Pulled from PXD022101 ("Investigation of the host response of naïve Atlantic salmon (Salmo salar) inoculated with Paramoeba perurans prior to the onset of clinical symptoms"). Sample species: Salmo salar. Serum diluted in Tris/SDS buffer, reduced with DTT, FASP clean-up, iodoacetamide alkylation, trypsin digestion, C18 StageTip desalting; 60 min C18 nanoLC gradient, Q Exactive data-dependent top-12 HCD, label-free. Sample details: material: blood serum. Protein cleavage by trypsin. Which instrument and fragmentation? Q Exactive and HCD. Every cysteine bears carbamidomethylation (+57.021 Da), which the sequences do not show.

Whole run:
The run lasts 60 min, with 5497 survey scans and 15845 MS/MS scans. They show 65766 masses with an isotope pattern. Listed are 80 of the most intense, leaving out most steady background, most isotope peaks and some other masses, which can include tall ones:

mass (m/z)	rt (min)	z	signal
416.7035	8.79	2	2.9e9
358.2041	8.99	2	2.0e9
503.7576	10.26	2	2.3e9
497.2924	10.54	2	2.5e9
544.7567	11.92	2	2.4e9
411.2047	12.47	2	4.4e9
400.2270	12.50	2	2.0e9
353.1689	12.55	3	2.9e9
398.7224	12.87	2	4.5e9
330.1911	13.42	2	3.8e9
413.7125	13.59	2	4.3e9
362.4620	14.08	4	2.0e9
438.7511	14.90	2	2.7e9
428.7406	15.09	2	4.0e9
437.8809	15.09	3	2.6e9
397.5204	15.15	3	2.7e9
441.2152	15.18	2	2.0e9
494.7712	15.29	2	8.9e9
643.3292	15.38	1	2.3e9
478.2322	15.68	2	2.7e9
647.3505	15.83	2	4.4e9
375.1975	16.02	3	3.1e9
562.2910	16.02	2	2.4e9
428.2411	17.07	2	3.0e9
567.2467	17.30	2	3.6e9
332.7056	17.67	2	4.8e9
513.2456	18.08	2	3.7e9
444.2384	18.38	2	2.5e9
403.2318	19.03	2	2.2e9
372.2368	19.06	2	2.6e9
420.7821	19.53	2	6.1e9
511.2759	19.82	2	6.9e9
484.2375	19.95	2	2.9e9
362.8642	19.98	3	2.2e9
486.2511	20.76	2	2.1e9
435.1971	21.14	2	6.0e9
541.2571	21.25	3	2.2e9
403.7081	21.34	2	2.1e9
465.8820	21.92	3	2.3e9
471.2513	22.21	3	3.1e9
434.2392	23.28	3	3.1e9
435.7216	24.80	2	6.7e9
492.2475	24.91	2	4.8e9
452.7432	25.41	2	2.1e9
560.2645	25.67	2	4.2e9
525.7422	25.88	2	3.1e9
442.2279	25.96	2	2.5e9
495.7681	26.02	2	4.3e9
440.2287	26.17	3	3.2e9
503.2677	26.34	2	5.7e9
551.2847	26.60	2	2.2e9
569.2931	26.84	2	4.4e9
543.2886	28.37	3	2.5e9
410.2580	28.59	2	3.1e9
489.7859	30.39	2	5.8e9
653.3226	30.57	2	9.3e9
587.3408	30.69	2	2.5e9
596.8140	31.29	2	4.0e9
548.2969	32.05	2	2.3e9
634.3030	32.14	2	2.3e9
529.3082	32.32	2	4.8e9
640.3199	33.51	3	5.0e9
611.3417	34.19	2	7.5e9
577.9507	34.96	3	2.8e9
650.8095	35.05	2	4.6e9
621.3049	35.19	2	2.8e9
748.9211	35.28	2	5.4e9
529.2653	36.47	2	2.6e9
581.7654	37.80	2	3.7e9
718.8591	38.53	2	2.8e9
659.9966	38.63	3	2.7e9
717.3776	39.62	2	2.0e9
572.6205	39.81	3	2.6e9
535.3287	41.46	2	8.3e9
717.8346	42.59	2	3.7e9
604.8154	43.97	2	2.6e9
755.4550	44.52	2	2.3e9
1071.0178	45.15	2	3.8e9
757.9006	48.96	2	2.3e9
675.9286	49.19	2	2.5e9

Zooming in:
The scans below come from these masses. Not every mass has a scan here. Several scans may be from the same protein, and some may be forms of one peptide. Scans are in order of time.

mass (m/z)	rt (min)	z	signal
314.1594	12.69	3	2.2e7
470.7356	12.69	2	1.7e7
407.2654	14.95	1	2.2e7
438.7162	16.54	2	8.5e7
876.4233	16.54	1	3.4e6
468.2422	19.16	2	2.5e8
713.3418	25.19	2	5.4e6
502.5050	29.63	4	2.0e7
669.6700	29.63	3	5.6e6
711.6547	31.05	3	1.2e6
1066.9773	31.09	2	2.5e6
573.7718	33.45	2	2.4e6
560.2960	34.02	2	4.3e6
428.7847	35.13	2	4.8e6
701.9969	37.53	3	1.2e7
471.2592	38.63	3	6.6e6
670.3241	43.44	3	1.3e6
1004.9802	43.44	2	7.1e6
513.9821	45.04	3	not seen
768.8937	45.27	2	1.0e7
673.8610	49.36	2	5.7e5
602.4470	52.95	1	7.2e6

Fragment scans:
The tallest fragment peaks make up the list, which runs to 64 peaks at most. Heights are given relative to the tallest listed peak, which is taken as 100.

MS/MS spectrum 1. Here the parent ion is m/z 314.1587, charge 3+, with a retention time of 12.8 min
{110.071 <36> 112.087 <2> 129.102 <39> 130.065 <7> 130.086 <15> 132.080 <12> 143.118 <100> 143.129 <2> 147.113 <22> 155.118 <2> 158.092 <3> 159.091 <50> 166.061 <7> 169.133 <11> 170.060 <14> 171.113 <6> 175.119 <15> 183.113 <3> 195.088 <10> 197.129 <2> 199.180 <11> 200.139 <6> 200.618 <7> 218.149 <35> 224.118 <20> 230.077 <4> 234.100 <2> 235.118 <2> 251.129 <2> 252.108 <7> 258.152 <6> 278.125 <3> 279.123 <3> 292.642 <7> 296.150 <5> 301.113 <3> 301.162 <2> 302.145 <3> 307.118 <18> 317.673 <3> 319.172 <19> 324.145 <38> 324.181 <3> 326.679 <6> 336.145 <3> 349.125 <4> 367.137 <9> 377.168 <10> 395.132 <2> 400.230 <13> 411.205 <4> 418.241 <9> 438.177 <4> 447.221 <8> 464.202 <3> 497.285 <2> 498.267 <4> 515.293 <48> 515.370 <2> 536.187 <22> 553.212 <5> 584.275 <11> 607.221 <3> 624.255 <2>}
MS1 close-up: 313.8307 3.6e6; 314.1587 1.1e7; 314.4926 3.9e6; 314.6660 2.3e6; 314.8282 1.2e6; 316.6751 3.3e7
Hits:
  GIWHNDAK: high
Assigned peaks:
110.071,imm H
129.102,y1-H2O
130.086,y1-NH3
143.118,a2
147.113,y1
159.091,imm W
171.113,b2
200.139,y2-H2O
218.149,y2
230.077,int. ND
252.108,int. HN
292.642,y5^2
296.150,int. WH-CO
301.113,int. NDA
324.145,int. WH
367.137,int. HND
377.168,y6-NH3^2
447.221,y4
553.212,int. WHND
584.275,y5

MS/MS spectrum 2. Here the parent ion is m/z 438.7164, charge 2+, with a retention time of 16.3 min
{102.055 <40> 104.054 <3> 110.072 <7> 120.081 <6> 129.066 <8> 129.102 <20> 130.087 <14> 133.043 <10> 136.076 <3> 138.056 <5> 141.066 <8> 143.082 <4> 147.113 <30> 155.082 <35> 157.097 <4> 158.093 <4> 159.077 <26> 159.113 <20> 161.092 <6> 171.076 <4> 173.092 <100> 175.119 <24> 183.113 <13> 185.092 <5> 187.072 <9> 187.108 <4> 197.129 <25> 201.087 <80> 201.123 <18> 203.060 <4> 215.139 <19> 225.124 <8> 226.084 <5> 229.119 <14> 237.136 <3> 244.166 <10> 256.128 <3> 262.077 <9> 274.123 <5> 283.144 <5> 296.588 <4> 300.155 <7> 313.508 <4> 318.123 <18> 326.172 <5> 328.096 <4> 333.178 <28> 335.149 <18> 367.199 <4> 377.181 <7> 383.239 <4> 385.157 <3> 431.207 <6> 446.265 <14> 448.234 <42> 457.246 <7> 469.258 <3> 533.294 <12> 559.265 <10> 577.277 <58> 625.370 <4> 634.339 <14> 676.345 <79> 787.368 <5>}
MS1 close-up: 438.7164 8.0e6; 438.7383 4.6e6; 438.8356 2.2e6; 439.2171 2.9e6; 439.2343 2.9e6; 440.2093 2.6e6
Hits:
  AEVELCR: fairly high
Assigned peaks:
102.055,imm E
133.043,imm C(cam)
158.093,y1-NH3
173.092,a2
175.119,y1
201.087,b2
201.123,int. EV-CO
229.119,int. EV
274.123,int. LC
300.155,b3
318.123,y2-NH3
335.149,y2
431.207,y3-NH3
448.234,y3
559.265,y4-H2O
577.277,y4
676.345,y5

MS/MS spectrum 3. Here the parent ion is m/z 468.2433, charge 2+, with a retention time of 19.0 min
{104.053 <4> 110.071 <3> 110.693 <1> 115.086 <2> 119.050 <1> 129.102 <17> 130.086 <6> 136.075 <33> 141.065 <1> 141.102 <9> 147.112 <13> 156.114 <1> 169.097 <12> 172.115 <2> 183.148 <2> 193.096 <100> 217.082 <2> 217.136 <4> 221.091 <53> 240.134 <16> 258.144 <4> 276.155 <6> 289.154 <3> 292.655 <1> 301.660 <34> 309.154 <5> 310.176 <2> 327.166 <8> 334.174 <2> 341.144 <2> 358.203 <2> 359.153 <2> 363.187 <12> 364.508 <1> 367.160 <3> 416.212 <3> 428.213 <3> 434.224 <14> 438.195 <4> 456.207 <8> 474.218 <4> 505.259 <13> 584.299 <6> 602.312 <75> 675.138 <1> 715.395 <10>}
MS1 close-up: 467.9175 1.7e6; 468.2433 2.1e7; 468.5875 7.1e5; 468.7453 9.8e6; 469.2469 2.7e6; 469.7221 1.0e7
Hits:
  GYLPAASEK: high
Assigned peaks:
129.102,y1-H2O
130.086,y1-NH3
136.075,imm Y
141.102,int. PA-CO
147.112,y1
169.097,int. PA
193.096,a2
217.082,int. SE
221.091,b2
240.134,int. PAA
258.144,y2-H2O
276.155,y2
292.655,y6-H2O^2
301.660,y6^2
327.166,int. PAAS
334.174,b3
358.203,y7^2
359.153,int. AASE
363.187,y3
416.212,y4-H2O
434.224,y4
456.207,int. PAASE
505.259,y5
584.299,y6-H2O
602.312,y6
715.395,y7

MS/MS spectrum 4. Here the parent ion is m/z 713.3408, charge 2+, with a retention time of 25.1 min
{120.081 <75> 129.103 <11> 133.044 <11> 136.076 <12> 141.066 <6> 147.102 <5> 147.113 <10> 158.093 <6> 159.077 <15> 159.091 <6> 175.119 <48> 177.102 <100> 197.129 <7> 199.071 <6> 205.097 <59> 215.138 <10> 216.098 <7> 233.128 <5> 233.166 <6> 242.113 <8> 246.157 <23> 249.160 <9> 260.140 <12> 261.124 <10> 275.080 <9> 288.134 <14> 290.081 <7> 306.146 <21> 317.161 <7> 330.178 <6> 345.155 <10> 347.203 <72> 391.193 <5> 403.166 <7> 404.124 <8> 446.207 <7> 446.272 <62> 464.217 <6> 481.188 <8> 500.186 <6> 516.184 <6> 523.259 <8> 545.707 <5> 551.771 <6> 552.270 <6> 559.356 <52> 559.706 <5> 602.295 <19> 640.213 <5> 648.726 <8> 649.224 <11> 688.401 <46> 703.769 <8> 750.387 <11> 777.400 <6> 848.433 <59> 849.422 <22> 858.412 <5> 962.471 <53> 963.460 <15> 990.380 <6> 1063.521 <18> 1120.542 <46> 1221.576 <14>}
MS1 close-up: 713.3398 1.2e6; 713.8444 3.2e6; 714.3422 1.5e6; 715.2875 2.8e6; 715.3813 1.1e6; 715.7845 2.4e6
Hits:
  GFTGTNCEIVTAR: high
Assigned peaks:
120.081,imm F
133.044,imm C(cam)
141.066,int. TG-H2O
158.093,y1-NH3
159.077,int. TG
175.119,y1
177.102,a2
205.097,b2
216.098,int. TN
246.157,y2
275.080,int. NC
288.134,b3-H2O
290.081,int. CE
306.146,b3
330.178,y3-NH3
345.155,b4-H2O
347.203,y3
403.166,int. CEI
404.124,int. NCE
446.207,b5-H2O
446.272,y4
464.217,b5
523.259,y9-H2O^2
551.771,y10-H2O^2
552.270,y10-NH3^2
559.356,y5
602.295,y11-H2O^2
688.401,y6
848.433,y7
962.471,y8
1063.521,y9
1120.542,y10
1221.576,y11

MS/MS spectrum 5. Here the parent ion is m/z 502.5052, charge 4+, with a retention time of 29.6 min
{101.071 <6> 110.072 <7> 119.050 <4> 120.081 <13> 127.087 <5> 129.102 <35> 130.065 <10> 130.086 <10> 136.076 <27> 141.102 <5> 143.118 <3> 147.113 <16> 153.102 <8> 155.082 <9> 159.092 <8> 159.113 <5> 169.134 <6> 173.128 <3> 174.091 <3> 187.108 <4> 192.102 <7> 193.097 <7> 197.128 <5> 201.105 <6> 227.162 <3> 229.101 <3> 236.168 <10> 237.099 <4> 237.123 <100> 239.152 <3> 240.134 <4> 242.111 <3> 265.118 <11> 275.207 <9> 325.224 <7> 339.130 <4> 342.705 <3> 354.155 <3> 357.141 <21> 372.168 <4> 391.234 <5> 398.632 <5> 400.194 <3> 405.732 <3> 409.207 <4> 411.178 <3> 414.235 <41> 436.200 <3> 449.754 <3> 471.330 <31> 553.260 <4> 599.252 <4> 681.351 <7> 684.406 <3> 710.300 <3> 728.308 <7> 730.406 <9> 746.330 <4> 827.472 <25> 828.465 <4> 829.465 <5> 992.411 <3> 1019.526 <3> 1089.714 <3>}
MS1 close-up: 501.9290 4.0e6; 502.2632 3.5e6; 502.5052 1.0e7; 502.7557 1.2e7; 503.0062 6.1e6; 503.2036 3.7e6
Hits:
  TYFSHWTSVAPGSDPVKK: fairly high
Assigned peaks:
110.072,imm H
120.081,imm F
127.087,int. PG-CO
129.102,y1-H2O
130.086,y1-NH3
136.076,imm Y
147.113,y1
155.082,int. PG
159.092,imm W
159.113,int. SV-CO
169.134,int. PV-CO
187.108,int. SV
197.128,int. PV
236.168,y4^2
237.123,a2
265.118,b2
275.207,y2
325.224,int. PVK
354.155,int. FSH-H2O
357.141,int. PGSD
372.168,int. FSH
411.178,int. SHW
414.235,y8^2
449.754,y9^2
471.330,y4
553.260,int. PGSDPV
730.406,y7
827.472,y8

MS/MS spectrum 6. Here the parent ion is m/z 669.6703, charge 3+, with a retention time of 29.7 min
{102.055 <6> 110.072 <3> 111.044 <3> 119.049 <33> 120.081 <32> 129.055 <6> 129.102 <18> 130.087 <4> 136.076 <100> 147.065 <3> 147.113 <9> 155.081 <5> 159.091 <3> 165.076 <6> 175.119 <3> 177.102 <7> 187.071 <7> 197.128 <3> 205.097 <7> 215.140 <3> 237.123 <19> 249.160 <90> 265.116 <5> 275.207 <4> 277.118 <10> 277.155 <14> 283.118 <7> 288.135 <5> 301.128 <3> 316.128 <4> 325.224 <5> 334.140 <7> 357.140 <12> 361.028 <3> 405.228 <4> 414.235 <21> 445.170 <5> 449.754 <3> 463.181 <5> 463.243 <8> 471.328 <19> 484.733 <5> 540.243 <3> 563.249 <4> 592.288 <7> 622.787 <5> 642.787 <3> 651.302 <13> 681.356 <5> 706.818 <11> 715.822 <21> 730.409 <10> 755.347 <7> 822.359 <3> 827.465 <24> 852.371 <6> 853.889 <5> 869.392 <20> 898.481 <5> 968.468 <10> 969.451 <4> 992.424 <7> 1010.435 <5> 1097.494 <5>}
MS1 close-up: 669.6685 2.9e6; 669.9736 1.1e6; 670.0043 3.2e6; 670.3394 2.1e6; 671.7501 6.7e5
The same neutral mass as scan 5, in a different charge state and at about the same time. Recurring here: that scan's b2, y1, y2, y4, y7, y8, y8^2 and y9^2.
Hits:
  TYFSHWTSVAPGSDPVKK: high
Assigned peaks:
110.072,imm H
120.081,imm F
129.102,y1-H2O
130.087,y1-NH3
136.076,imm Y
147.113,y1
159.091,imm W
237.123,a2
265.116,b2
275.207,y2
325.224,int. PVK
357.140,int. PGSD
405.228,y8-H2O^2
414.235,y8^2
449.754,y9^2
471.328,y4
730.409,y7
822.359,b6
827.465,y8
992.424,b8-H2O
1010.435,b8

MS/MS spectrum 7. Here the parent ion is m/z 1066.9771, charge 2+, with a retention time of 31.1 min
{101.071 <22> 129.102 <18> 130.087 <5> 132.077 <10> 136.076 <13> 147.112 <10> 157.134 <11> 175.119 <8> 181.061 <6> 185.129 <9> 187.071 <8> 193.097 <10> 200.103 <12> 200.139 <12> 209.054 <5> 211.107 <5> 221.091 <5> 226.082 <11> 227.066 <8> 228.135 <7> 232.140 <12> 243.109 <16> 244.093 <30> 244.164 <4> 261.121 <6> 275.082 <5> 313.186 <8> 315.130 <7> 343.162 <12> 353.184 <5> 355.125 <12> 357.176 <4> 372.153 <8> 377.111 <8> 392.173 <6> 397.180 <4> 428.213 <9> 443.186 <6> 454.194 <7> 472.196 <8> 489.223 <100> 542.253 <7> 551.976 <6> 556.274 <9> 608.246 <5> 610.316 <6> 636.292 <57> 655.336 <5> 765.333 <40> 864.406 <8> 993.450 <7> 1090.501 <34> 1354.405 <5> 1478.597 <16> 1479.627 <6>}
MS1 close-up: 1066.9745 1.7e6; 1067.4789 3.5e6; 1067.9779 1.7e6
Hits:
  LAQDQVNCNPEVEFPCGR: high
Assigned peaks:
101.071,imm Q
157.134,a2
175.119,y1
185.129,b2
200.103,int. AQ
200.139,int. QV-CO
228.135,int. QV
232.140,y2
244.093,int. QD
275.082,int. NC
313.186,b3
315.130,int. AQD
343.162,int. DQV
372.153,int. QDQ
392.173,y3
428.213,b4
443.186,int. AQDQ
472.196,y4-NH3
489.223,y4
556.274,b5
636.292,y5
655.336,b6
765.333,y6
864.406,y7
993.450,y8
1090.501,y9
1478.597,y12

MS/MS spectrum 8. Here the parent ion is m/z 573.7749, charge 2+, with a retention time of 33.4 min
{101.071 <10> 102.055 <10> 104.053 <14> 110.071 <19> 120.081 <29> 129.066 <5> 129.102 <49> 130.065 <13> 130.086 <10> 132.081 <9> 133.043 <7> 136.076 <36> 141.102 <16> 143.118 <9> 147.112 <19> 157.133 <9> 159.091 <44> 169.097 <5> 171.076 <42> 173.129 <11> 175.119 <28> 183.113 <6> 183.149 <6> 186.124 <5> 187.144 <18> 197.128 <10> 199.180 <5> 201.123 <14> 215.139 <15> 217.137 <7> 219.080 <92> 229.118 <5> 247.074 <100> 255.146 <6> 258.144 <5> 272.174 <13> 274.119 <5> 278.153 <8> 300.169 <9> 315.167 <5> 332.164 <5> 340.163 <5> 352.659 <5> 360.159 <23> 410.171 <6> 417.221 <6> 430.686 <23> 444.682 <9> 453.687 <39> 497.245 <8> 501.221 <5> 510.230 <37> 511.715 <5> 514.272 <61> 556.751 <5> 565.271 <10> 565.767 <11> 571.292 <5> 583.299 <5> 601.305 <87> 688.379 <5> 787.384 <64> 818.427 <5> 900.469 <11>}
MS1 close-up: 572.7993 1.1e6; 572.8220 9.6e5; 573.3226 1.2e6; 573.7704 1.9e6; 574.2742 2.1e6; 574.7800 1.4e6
Hits:
  DMLWSPGNAR: fairly high
Assigned peaks:
104.053,imm M
159.091,imm W
175.119,y1
219.080,a2
247.074,b2
272.174,int. LW-CO
274.119,int. WS
300.169,int. LW
332.164,a3
340.163,int. PGNA
360.159,b3
417.221,y4
497.245,y5-NH3
514.272,y5
583.299,y6-H2O
601.305,y6
787.384,y7
900.469,y8

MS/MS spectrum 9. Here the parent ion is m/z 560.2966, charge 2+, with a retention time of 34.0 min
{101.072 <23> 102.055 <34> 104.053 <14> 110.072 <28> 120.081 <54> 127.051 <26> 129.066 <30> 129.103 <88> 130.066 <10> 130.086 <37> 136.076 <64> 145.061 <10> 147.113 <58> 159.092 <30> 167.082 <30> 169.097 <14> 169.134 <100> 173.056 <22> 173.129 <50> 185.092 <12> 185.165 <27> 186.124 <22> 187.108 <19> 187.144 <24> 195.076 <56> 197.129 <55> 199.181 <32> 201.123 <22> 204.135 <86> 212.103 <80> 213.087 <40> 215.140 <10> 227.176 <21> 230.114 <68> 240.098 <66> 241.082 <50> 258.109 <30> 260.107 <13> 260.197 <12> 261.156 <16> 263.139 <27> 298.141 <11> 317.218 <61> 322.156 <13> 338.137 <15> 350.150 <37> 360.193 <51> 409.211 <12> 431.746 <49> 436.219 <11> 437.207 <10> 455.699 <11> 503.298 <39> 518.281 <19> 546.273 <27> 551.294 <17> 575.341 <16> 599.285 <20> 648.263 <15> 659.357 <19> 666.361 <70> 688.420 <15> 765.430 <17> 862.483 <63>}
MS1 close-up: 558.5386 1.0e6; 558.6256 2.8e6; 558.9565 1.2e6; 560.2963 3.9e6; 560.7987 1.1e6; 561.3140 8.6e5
Hits:
  QEPVYWLGK: high
Assigned peaks:
101.072,a1
102.055,imm E
129.103,y1-H2O
130.086,y1-NH3
136.076,imm Y
147.113,y1
159.092,imm W
169.134,int. PV-CO
186.124,y2-H2O
187.108,y2-NH3
197.129,int. PV
204.135,y2
230.114,a2
240.098,b2-H2O
241.082,b2-NH3
258.109,b2
263.139,int. VY
317.218,y3
322.156,int. YW-CO
338.137,b3-NH3
350.150,int. YW
360.193,int. PVY
431.746,y7^2
436.219,b4-H2O
437.207,b4-NH3
503.298,y4
546.273,int. PVYW
551.294,p-H2O^2
599.285,b5-H2O
659.357,int. PVYWL
666.361,y5
765.430,y6
862.483,y7

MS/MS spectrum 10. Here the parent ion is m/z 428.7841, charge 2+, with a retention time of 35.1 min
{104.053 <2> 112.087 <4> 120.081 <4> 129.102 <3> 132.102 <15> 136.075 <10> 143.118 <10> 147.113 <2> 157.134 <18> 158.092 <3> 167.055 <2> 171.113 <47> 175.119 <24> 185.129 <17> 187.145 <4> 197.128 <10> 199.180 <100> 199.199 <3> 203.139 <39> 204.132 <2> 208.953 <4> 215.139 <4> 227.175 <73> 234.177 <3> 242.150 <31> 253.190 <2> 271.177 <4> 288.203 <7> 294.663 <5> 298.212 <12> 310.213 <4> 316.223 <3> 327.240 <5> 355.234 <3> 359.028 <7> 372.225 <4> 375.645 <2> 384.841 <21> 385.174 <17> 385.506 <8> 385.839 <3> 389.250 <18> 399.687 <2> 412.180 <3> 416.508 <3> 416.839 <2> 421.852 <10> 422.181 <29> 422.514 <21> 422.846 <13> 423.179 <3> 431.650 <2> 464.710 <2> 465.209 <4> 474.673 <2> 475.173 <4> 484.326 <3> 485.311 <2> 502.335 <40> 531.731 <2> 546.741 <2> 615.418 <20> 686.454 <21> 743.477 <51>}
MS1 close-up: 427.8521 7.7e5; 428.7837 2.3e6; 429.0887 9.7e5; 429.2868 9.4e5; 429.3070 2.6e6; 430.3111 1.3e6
Hits:
  LGALLTLR: high
Assigned peaks:
112.087,imm R-NH3
143.118,a2
158.092,y1-NH3
171.113,b2
175.119,y1
242.150,b3
271.177,y2-NH3
288.203,y2
298.212,int. ALL
327.240,a4
355.234,b4
372.225,y3-NH3
389.250,y3
484.326,y4-H2O
485.311,y4-NH3
502.335,y4
615.418,y5
686.454,y6
743.477,y7

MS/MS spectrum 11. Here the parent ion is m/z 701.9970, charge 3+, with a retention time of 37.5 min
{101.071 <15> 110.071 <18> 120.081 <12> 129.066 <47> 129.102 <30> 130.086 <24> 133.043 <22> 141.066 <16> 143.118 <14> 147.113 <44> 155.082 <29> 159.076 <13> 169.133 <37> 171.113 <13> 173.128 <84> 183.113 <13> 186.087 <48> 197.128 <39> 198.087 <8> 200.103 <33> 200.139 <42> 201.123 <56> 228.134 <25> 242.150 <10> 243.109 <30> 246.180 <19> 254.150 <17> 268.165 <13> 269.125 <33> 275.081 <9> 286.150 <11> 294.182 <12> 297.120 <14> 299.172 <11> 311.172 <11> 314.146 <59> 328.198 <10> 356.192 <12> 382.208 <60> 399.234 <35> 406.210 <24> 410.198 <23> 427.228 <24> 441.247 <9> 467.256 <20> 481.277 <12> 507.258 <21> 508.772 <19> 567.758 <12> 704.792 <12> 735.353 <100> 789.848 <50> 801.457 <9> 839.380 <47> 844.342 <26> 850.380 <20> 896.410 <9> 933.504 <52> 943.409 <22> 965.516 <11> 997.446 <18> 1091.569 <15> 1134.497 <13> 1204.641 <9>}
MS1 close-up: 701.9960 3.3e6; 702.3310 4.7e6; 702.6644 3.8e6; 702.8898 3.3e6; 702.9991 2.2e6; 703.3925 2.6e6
Hits:
  AGANIVGINCHFDPMTCVK: high
Assigned peaks:
101.071,a2
110.071,imm H
120.081,imm F
129.066,b2
129.102,y1-H2O
130.086,y1-NH3
133.043,imm C(cam)
143.118,int. GI-CO
147.113,y1
171.113,int. GI
186.087,int. AN
200.103,b3
200.139,int. NI-CO
228.134,int. NI
243.109,int. GAN
246.180,y2
275.081,int. NC
286.150,a4
297.120,b4-NH3
299.172,int. ANI
314.146,b4
356.192,int. GANI
399.234,a5
406.210,y3
427.228,b5
507.258,y4
567.758,y9^2
704.792,y11^2
735.353,y6
789.848,y13^2
839.380,y14^2
850.380,y7
997.446,y8
1134.497,y9

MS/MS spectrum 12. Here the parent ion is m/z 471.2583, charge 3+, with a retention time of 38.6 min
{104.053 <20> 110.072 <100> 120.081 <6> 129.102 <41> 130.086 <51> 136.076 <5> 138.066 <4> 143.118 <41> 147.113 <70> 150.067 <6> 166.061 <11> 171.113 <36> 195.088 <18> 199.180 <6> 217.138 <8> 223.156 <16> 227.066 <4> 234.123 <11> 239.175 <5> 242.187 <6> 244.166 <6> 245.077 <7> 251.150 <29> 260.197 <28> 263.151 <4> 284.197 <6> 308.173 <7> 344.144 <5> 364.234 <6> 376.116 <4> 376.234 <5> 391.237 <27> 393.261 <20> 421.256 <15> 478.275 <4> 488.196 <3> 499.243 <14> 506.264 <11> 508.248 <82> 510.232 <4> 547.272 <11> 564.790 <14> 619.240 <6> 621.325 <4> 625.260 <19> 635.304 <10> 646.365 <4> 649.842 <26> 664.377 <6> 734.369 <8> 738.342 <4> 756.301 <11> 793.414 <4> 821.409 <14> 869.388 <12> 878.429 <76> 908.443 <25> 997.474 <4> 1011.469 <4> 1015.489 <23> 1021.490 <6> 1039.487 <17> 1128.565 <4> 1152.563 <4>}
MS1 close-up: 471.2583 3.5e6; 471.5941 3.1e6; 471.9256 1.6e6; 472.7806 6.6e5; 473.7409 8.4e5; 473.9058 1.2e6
Hits:
  IGILHGSVEDMLK: high
Assigned peaks:
104.053,imm M
110.072,imm H
129.102,y1-H2O
130.086,y1-NH3
143.118,a2
147.113,y1
171.113,b2
195.088,int. HG
223.156,int. LH-CO
227.066,int. ED-H2O
242.187,y2-H2O
245.077,int. ED
251.150,int. LH
260.197,y2
284.197,b3
308.173,int. LHG
344.144,int. VED
364.234,int. ILH
376.116,int. EDM
391.237,y3
421.256,int. GILH
499.243,y9-H2O^2
506.264,y4
508.248,y9^2
564.790,y10^2
621.325,y11^2
635.304,y5
649.842,y12^2
734.369,y6
821.409,y7
878.429,y8
997.474,y9-H2O
1015.489,y9
1128.565,y10
1152.563,b11

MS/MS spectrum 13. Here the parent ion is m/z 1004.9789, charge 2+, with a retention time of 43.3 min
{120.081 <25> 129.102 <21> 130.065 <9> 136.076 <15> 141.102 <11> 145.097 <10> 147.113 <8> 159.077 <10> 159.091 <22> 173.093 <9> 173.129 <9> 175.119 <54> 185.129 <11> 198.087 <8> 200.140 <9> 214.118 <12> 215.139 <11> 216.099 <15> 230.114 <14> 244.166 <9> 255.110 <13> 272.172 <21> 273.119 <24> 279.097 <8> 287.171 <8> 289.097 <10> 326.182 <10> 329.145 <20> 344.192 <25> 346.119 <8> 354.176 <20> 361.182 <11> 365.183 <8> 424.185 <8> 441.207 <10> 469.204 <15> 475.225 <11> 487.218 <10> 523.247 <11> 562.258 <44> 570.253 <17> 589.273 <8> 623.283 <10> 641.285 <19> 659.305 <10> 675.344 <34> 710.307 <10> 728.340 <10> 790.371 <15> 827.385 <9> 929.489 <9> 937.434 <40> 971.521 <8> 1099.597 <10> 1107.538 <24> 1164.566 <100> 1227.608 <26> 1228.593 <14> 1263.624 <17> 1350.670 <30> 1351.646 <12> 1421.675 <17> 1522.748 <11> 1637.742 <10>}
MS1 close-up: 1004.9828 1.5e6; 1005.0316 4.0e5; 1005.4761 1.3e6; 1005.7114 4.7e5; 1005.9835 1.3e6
Hits:
  GTGGVDTASVGGIFDISNADR: high
Assigned peaks:
120.081,imm F
145.097,int. TA-CO
159.077,b2
173.093,int. TA
175.119,y1
198.087,b3-H2O
214.118,int. GGV
216.099,b3
255.110,b4-H2O
273.119,b4
329.145,int. GGVD
354.176,b5-H2O
361.182,y3
469.204,b6-H2O
475.225,y4
487.218,b6
562.258,y5
570.253,b7-H2O
641.285,b8-H2O
659.305,b8
675.344,y6
790.371,y7
827.385,b10-H2O
937.434,y8
1107.538,y10
1164.566,y11
1263.624,y12
1350.670,y13
1522.748,y15

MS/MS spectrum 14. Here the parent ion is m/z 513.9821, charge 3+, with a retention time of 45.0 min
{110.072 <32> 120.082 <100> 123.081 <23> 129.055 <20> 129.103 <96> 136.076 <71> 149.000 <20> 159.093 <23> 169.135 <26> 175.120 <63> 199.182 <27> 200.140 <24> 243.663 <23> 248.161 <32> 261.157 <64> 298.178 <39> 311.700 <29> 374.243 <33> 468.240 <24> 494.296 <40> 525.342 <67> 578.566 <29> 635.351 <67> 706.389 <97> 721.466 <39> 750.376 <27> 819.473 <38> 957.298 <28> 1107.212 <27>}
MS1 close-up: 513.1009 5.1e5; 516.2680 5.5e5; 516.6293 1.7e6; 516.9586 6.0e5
Hits:
  KVPSLPVIAFNLGGK: high
Assigned peaks:
120.082,imm F
129.103,y1-H2O
261.157,y3
298.178,int. PSL
311.700,b6^2
374.243,y4
494.296,int. PSLPV
525.342,b5
635.351,y6
706.389,y7
721.466,b7
819.473,y8

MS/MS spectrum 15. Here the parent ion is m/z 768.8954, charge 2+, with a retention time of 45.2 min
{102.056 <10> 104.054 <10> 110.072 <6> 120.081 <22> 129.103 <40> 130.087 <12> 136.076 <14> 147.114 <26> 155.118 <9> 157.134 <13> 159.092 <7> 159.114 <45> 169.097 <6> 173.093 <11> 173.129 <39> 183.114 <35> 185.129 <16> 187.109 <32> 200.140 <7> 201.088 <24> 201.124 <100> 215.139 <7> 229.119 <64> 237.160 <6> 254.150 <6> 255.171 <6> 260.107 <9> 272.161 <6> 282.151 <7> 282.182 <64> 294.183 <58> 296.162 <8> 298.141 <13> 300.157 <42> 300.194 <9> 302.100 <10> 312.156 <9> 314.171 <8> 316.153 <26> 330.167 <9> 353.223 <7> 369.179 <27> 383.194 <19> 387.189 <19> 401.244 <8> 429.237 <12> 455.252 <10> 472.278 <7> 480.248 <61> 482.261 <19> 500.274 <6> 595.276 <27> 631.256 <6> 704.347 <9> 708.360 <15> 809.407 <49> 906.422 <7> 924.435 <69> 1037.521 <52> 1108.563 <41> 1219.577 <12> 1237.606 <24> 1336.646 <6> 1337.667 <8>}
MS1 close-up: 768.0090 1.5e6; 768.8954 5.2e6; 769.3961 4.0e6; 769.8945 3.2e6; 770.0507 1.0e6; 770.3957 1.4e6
Hits:
  LSVEALDTLDGEFK: high
Assigned peaks:
102.056,imm E
120.081,imm F
129.103,y1-H2O
130.087,y1-NH3
147.114,y1
157.134,int. AL-CO
159.114,int. SV-CO
169.097,int. SV-H2O
173.093,int. EA-CO
173.129,a2
183.114,b2-H2O
185.129,int. AL
187.109,int. SV
201.088,int. EA
201.124,b2
215.139,int. TL
229.119,int. VE
282.182,b3-H2O
294.183,y2
296.162,int. EAL-H2O
298.141,int. SVE-H2O
300.157,int. VEA
300.194,b3
302.100,int. DGE
312.156,int. LDT-H2O
314.171,int. EAL
316.153,int. SVE
330.167,int. LDT
387.189,int. SVEA
401.244,a4
429.237,b4
472.278,a5
480.248,y4
482.261,b5-H2O
500.274,b5
595.276,y5
708.360,y6
809.407,y7
906.422,y8-H2O
924.435,y8
1037.521,y9
1108.563,y10
1237.606,y11

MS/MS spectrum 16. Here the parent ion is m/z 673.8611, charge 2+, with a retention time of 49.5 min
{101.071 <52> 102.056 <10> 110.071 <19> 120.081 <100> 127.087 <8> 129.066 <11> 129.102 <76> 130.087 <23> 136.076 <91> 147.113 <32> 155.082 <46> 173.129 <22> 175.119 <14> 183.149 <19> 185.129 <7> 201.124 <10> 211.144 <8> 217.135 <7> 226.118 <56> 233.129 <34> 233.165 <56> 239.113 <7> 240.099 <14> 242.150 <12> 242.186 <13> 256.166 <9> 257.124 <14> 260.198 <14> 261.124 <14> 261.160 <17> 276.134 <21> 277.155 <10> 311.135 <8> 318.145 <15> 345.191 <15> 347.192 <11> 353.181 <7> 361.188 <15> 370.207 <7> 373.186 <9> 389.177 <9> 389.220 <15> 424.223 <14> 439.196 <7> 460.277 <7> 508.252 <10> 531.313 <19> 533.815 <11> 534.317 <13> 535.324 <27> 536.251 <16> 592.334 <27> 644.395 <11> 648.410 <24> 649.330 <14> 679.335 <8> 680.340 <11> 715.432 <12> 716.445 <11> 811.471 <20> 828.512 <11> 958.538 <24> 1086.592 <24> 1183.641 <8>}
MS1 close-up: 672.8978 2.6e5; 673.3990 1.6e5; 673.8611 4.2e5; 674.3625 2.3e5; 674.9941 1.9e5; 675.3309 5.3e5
Hits:
  YPGAFYIFQIK: high
Assigned peaks:
101.071,imm Q
120.081,imm F
129.102,y1-H2O
130.087,y1-NH3
136.076,imm Y
147.113,y1
226.118,int. PGA
233.129,a2
242.186,y2-H2O
260.198,y2
261.124,b2
276.134,int. GAF
318.145,b3
361.188,a4
373.186,int. PGAF
389.177,b4
389.220,int. IFQ
424.223,int. FYI
439.196,int. GAFY
508.252,a5
535.324,y4
536.251,b5
592.334,y10^2
648.410,y5
811.471,y6
958.538,y7
1086.592,y9
1183.641,y10

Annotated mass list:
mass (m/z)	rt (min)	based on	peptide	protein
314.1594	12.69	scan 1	GIWHNDAK	ckm2
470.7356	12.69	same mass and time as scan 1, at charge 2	GIWHNDAK	ckm2
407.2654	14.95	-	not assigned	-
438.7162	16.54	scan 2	AEVELCR	-
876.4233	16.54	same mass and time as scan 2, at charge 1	AEVELCR	-
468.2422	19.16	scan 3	GYLPAASEK	bhmt
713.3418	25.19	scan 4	GFTGTNCEIVTAR	f9a
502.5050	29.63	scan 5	TYFSHWTSVAPGSDPVKK	HBA4 (or a close relative)
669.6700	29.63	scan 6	TYFSHWTSVAPGSDPVKK	HBA4 (or a close relative)
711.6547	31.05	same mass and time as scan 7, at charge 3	LAQDQVNCNPEVEFPCGR	f9a
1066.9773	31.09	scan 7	LAQDQVNCNPEVEFPCGR	f9a
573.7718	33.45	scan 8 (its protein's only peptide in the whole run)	DMLWSPGNAR	Neuropilin (A0A1S3MUC5) (rests on one peptide)
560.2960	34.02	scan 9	QEPVYWLGK	Xaa-Pro dipeptidase (A0A1S3KVJ7)
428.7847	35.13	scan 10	LGALLTLR	Xaa-Pro dipeptidase (A0A1S3KVJ7)
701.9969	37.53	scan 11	AGANIVGINCHFDPMTCVK	bhmt
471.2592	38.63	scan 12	IGILHGSVEDMLK	Xaa-Pro dipeptidase (A0A1S3KVJ7)
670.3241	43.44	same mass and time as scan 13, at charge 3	GTGGVDTASVGGIFDISNADR	a variant or close relative of ckm2
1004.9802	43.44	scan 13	GTGGVDTASVGGIFDISNADR	a variant or close relative of ckm2
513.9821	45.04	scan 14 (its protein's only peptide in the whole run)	KVPSLPVIAFNLGGK	CATD (rests on one peptide)
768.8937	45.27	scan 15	LSVEALDTLDGEFK	ckm2 (or a close relative)
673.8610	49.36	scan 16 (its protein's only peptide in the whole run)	YPGAFYIFQIK	fbln5 (rests on one peptide)
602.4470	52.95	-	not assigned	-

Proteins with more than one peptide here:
- Scans 1, 13 and 15: 3 peptides of creatine kinase (ckm2, B5DGP0) or of its close relatives.
- Scans 3 and 11: 2 peptides of Betaine--homocysteine S-methyltransferase 1 (bhmt, B5DGE7). These scans cover residues 203-221 and 314-322 of its 400 residues.
- Scans 4 and 7: 2 peptides of Coagulation factor IX (f9a, A0A1S3STQ4). These scans cover residues 137-149 and 180-197 of its 496 residues.
- Scans 9, 10 and 12: 3 peptides of Xaa-Pro dipeptidase (LOC106562343, A0A1S3KVJ7). These scans cover residues 13-21, 149-156 and 352-364 of its 494 residues.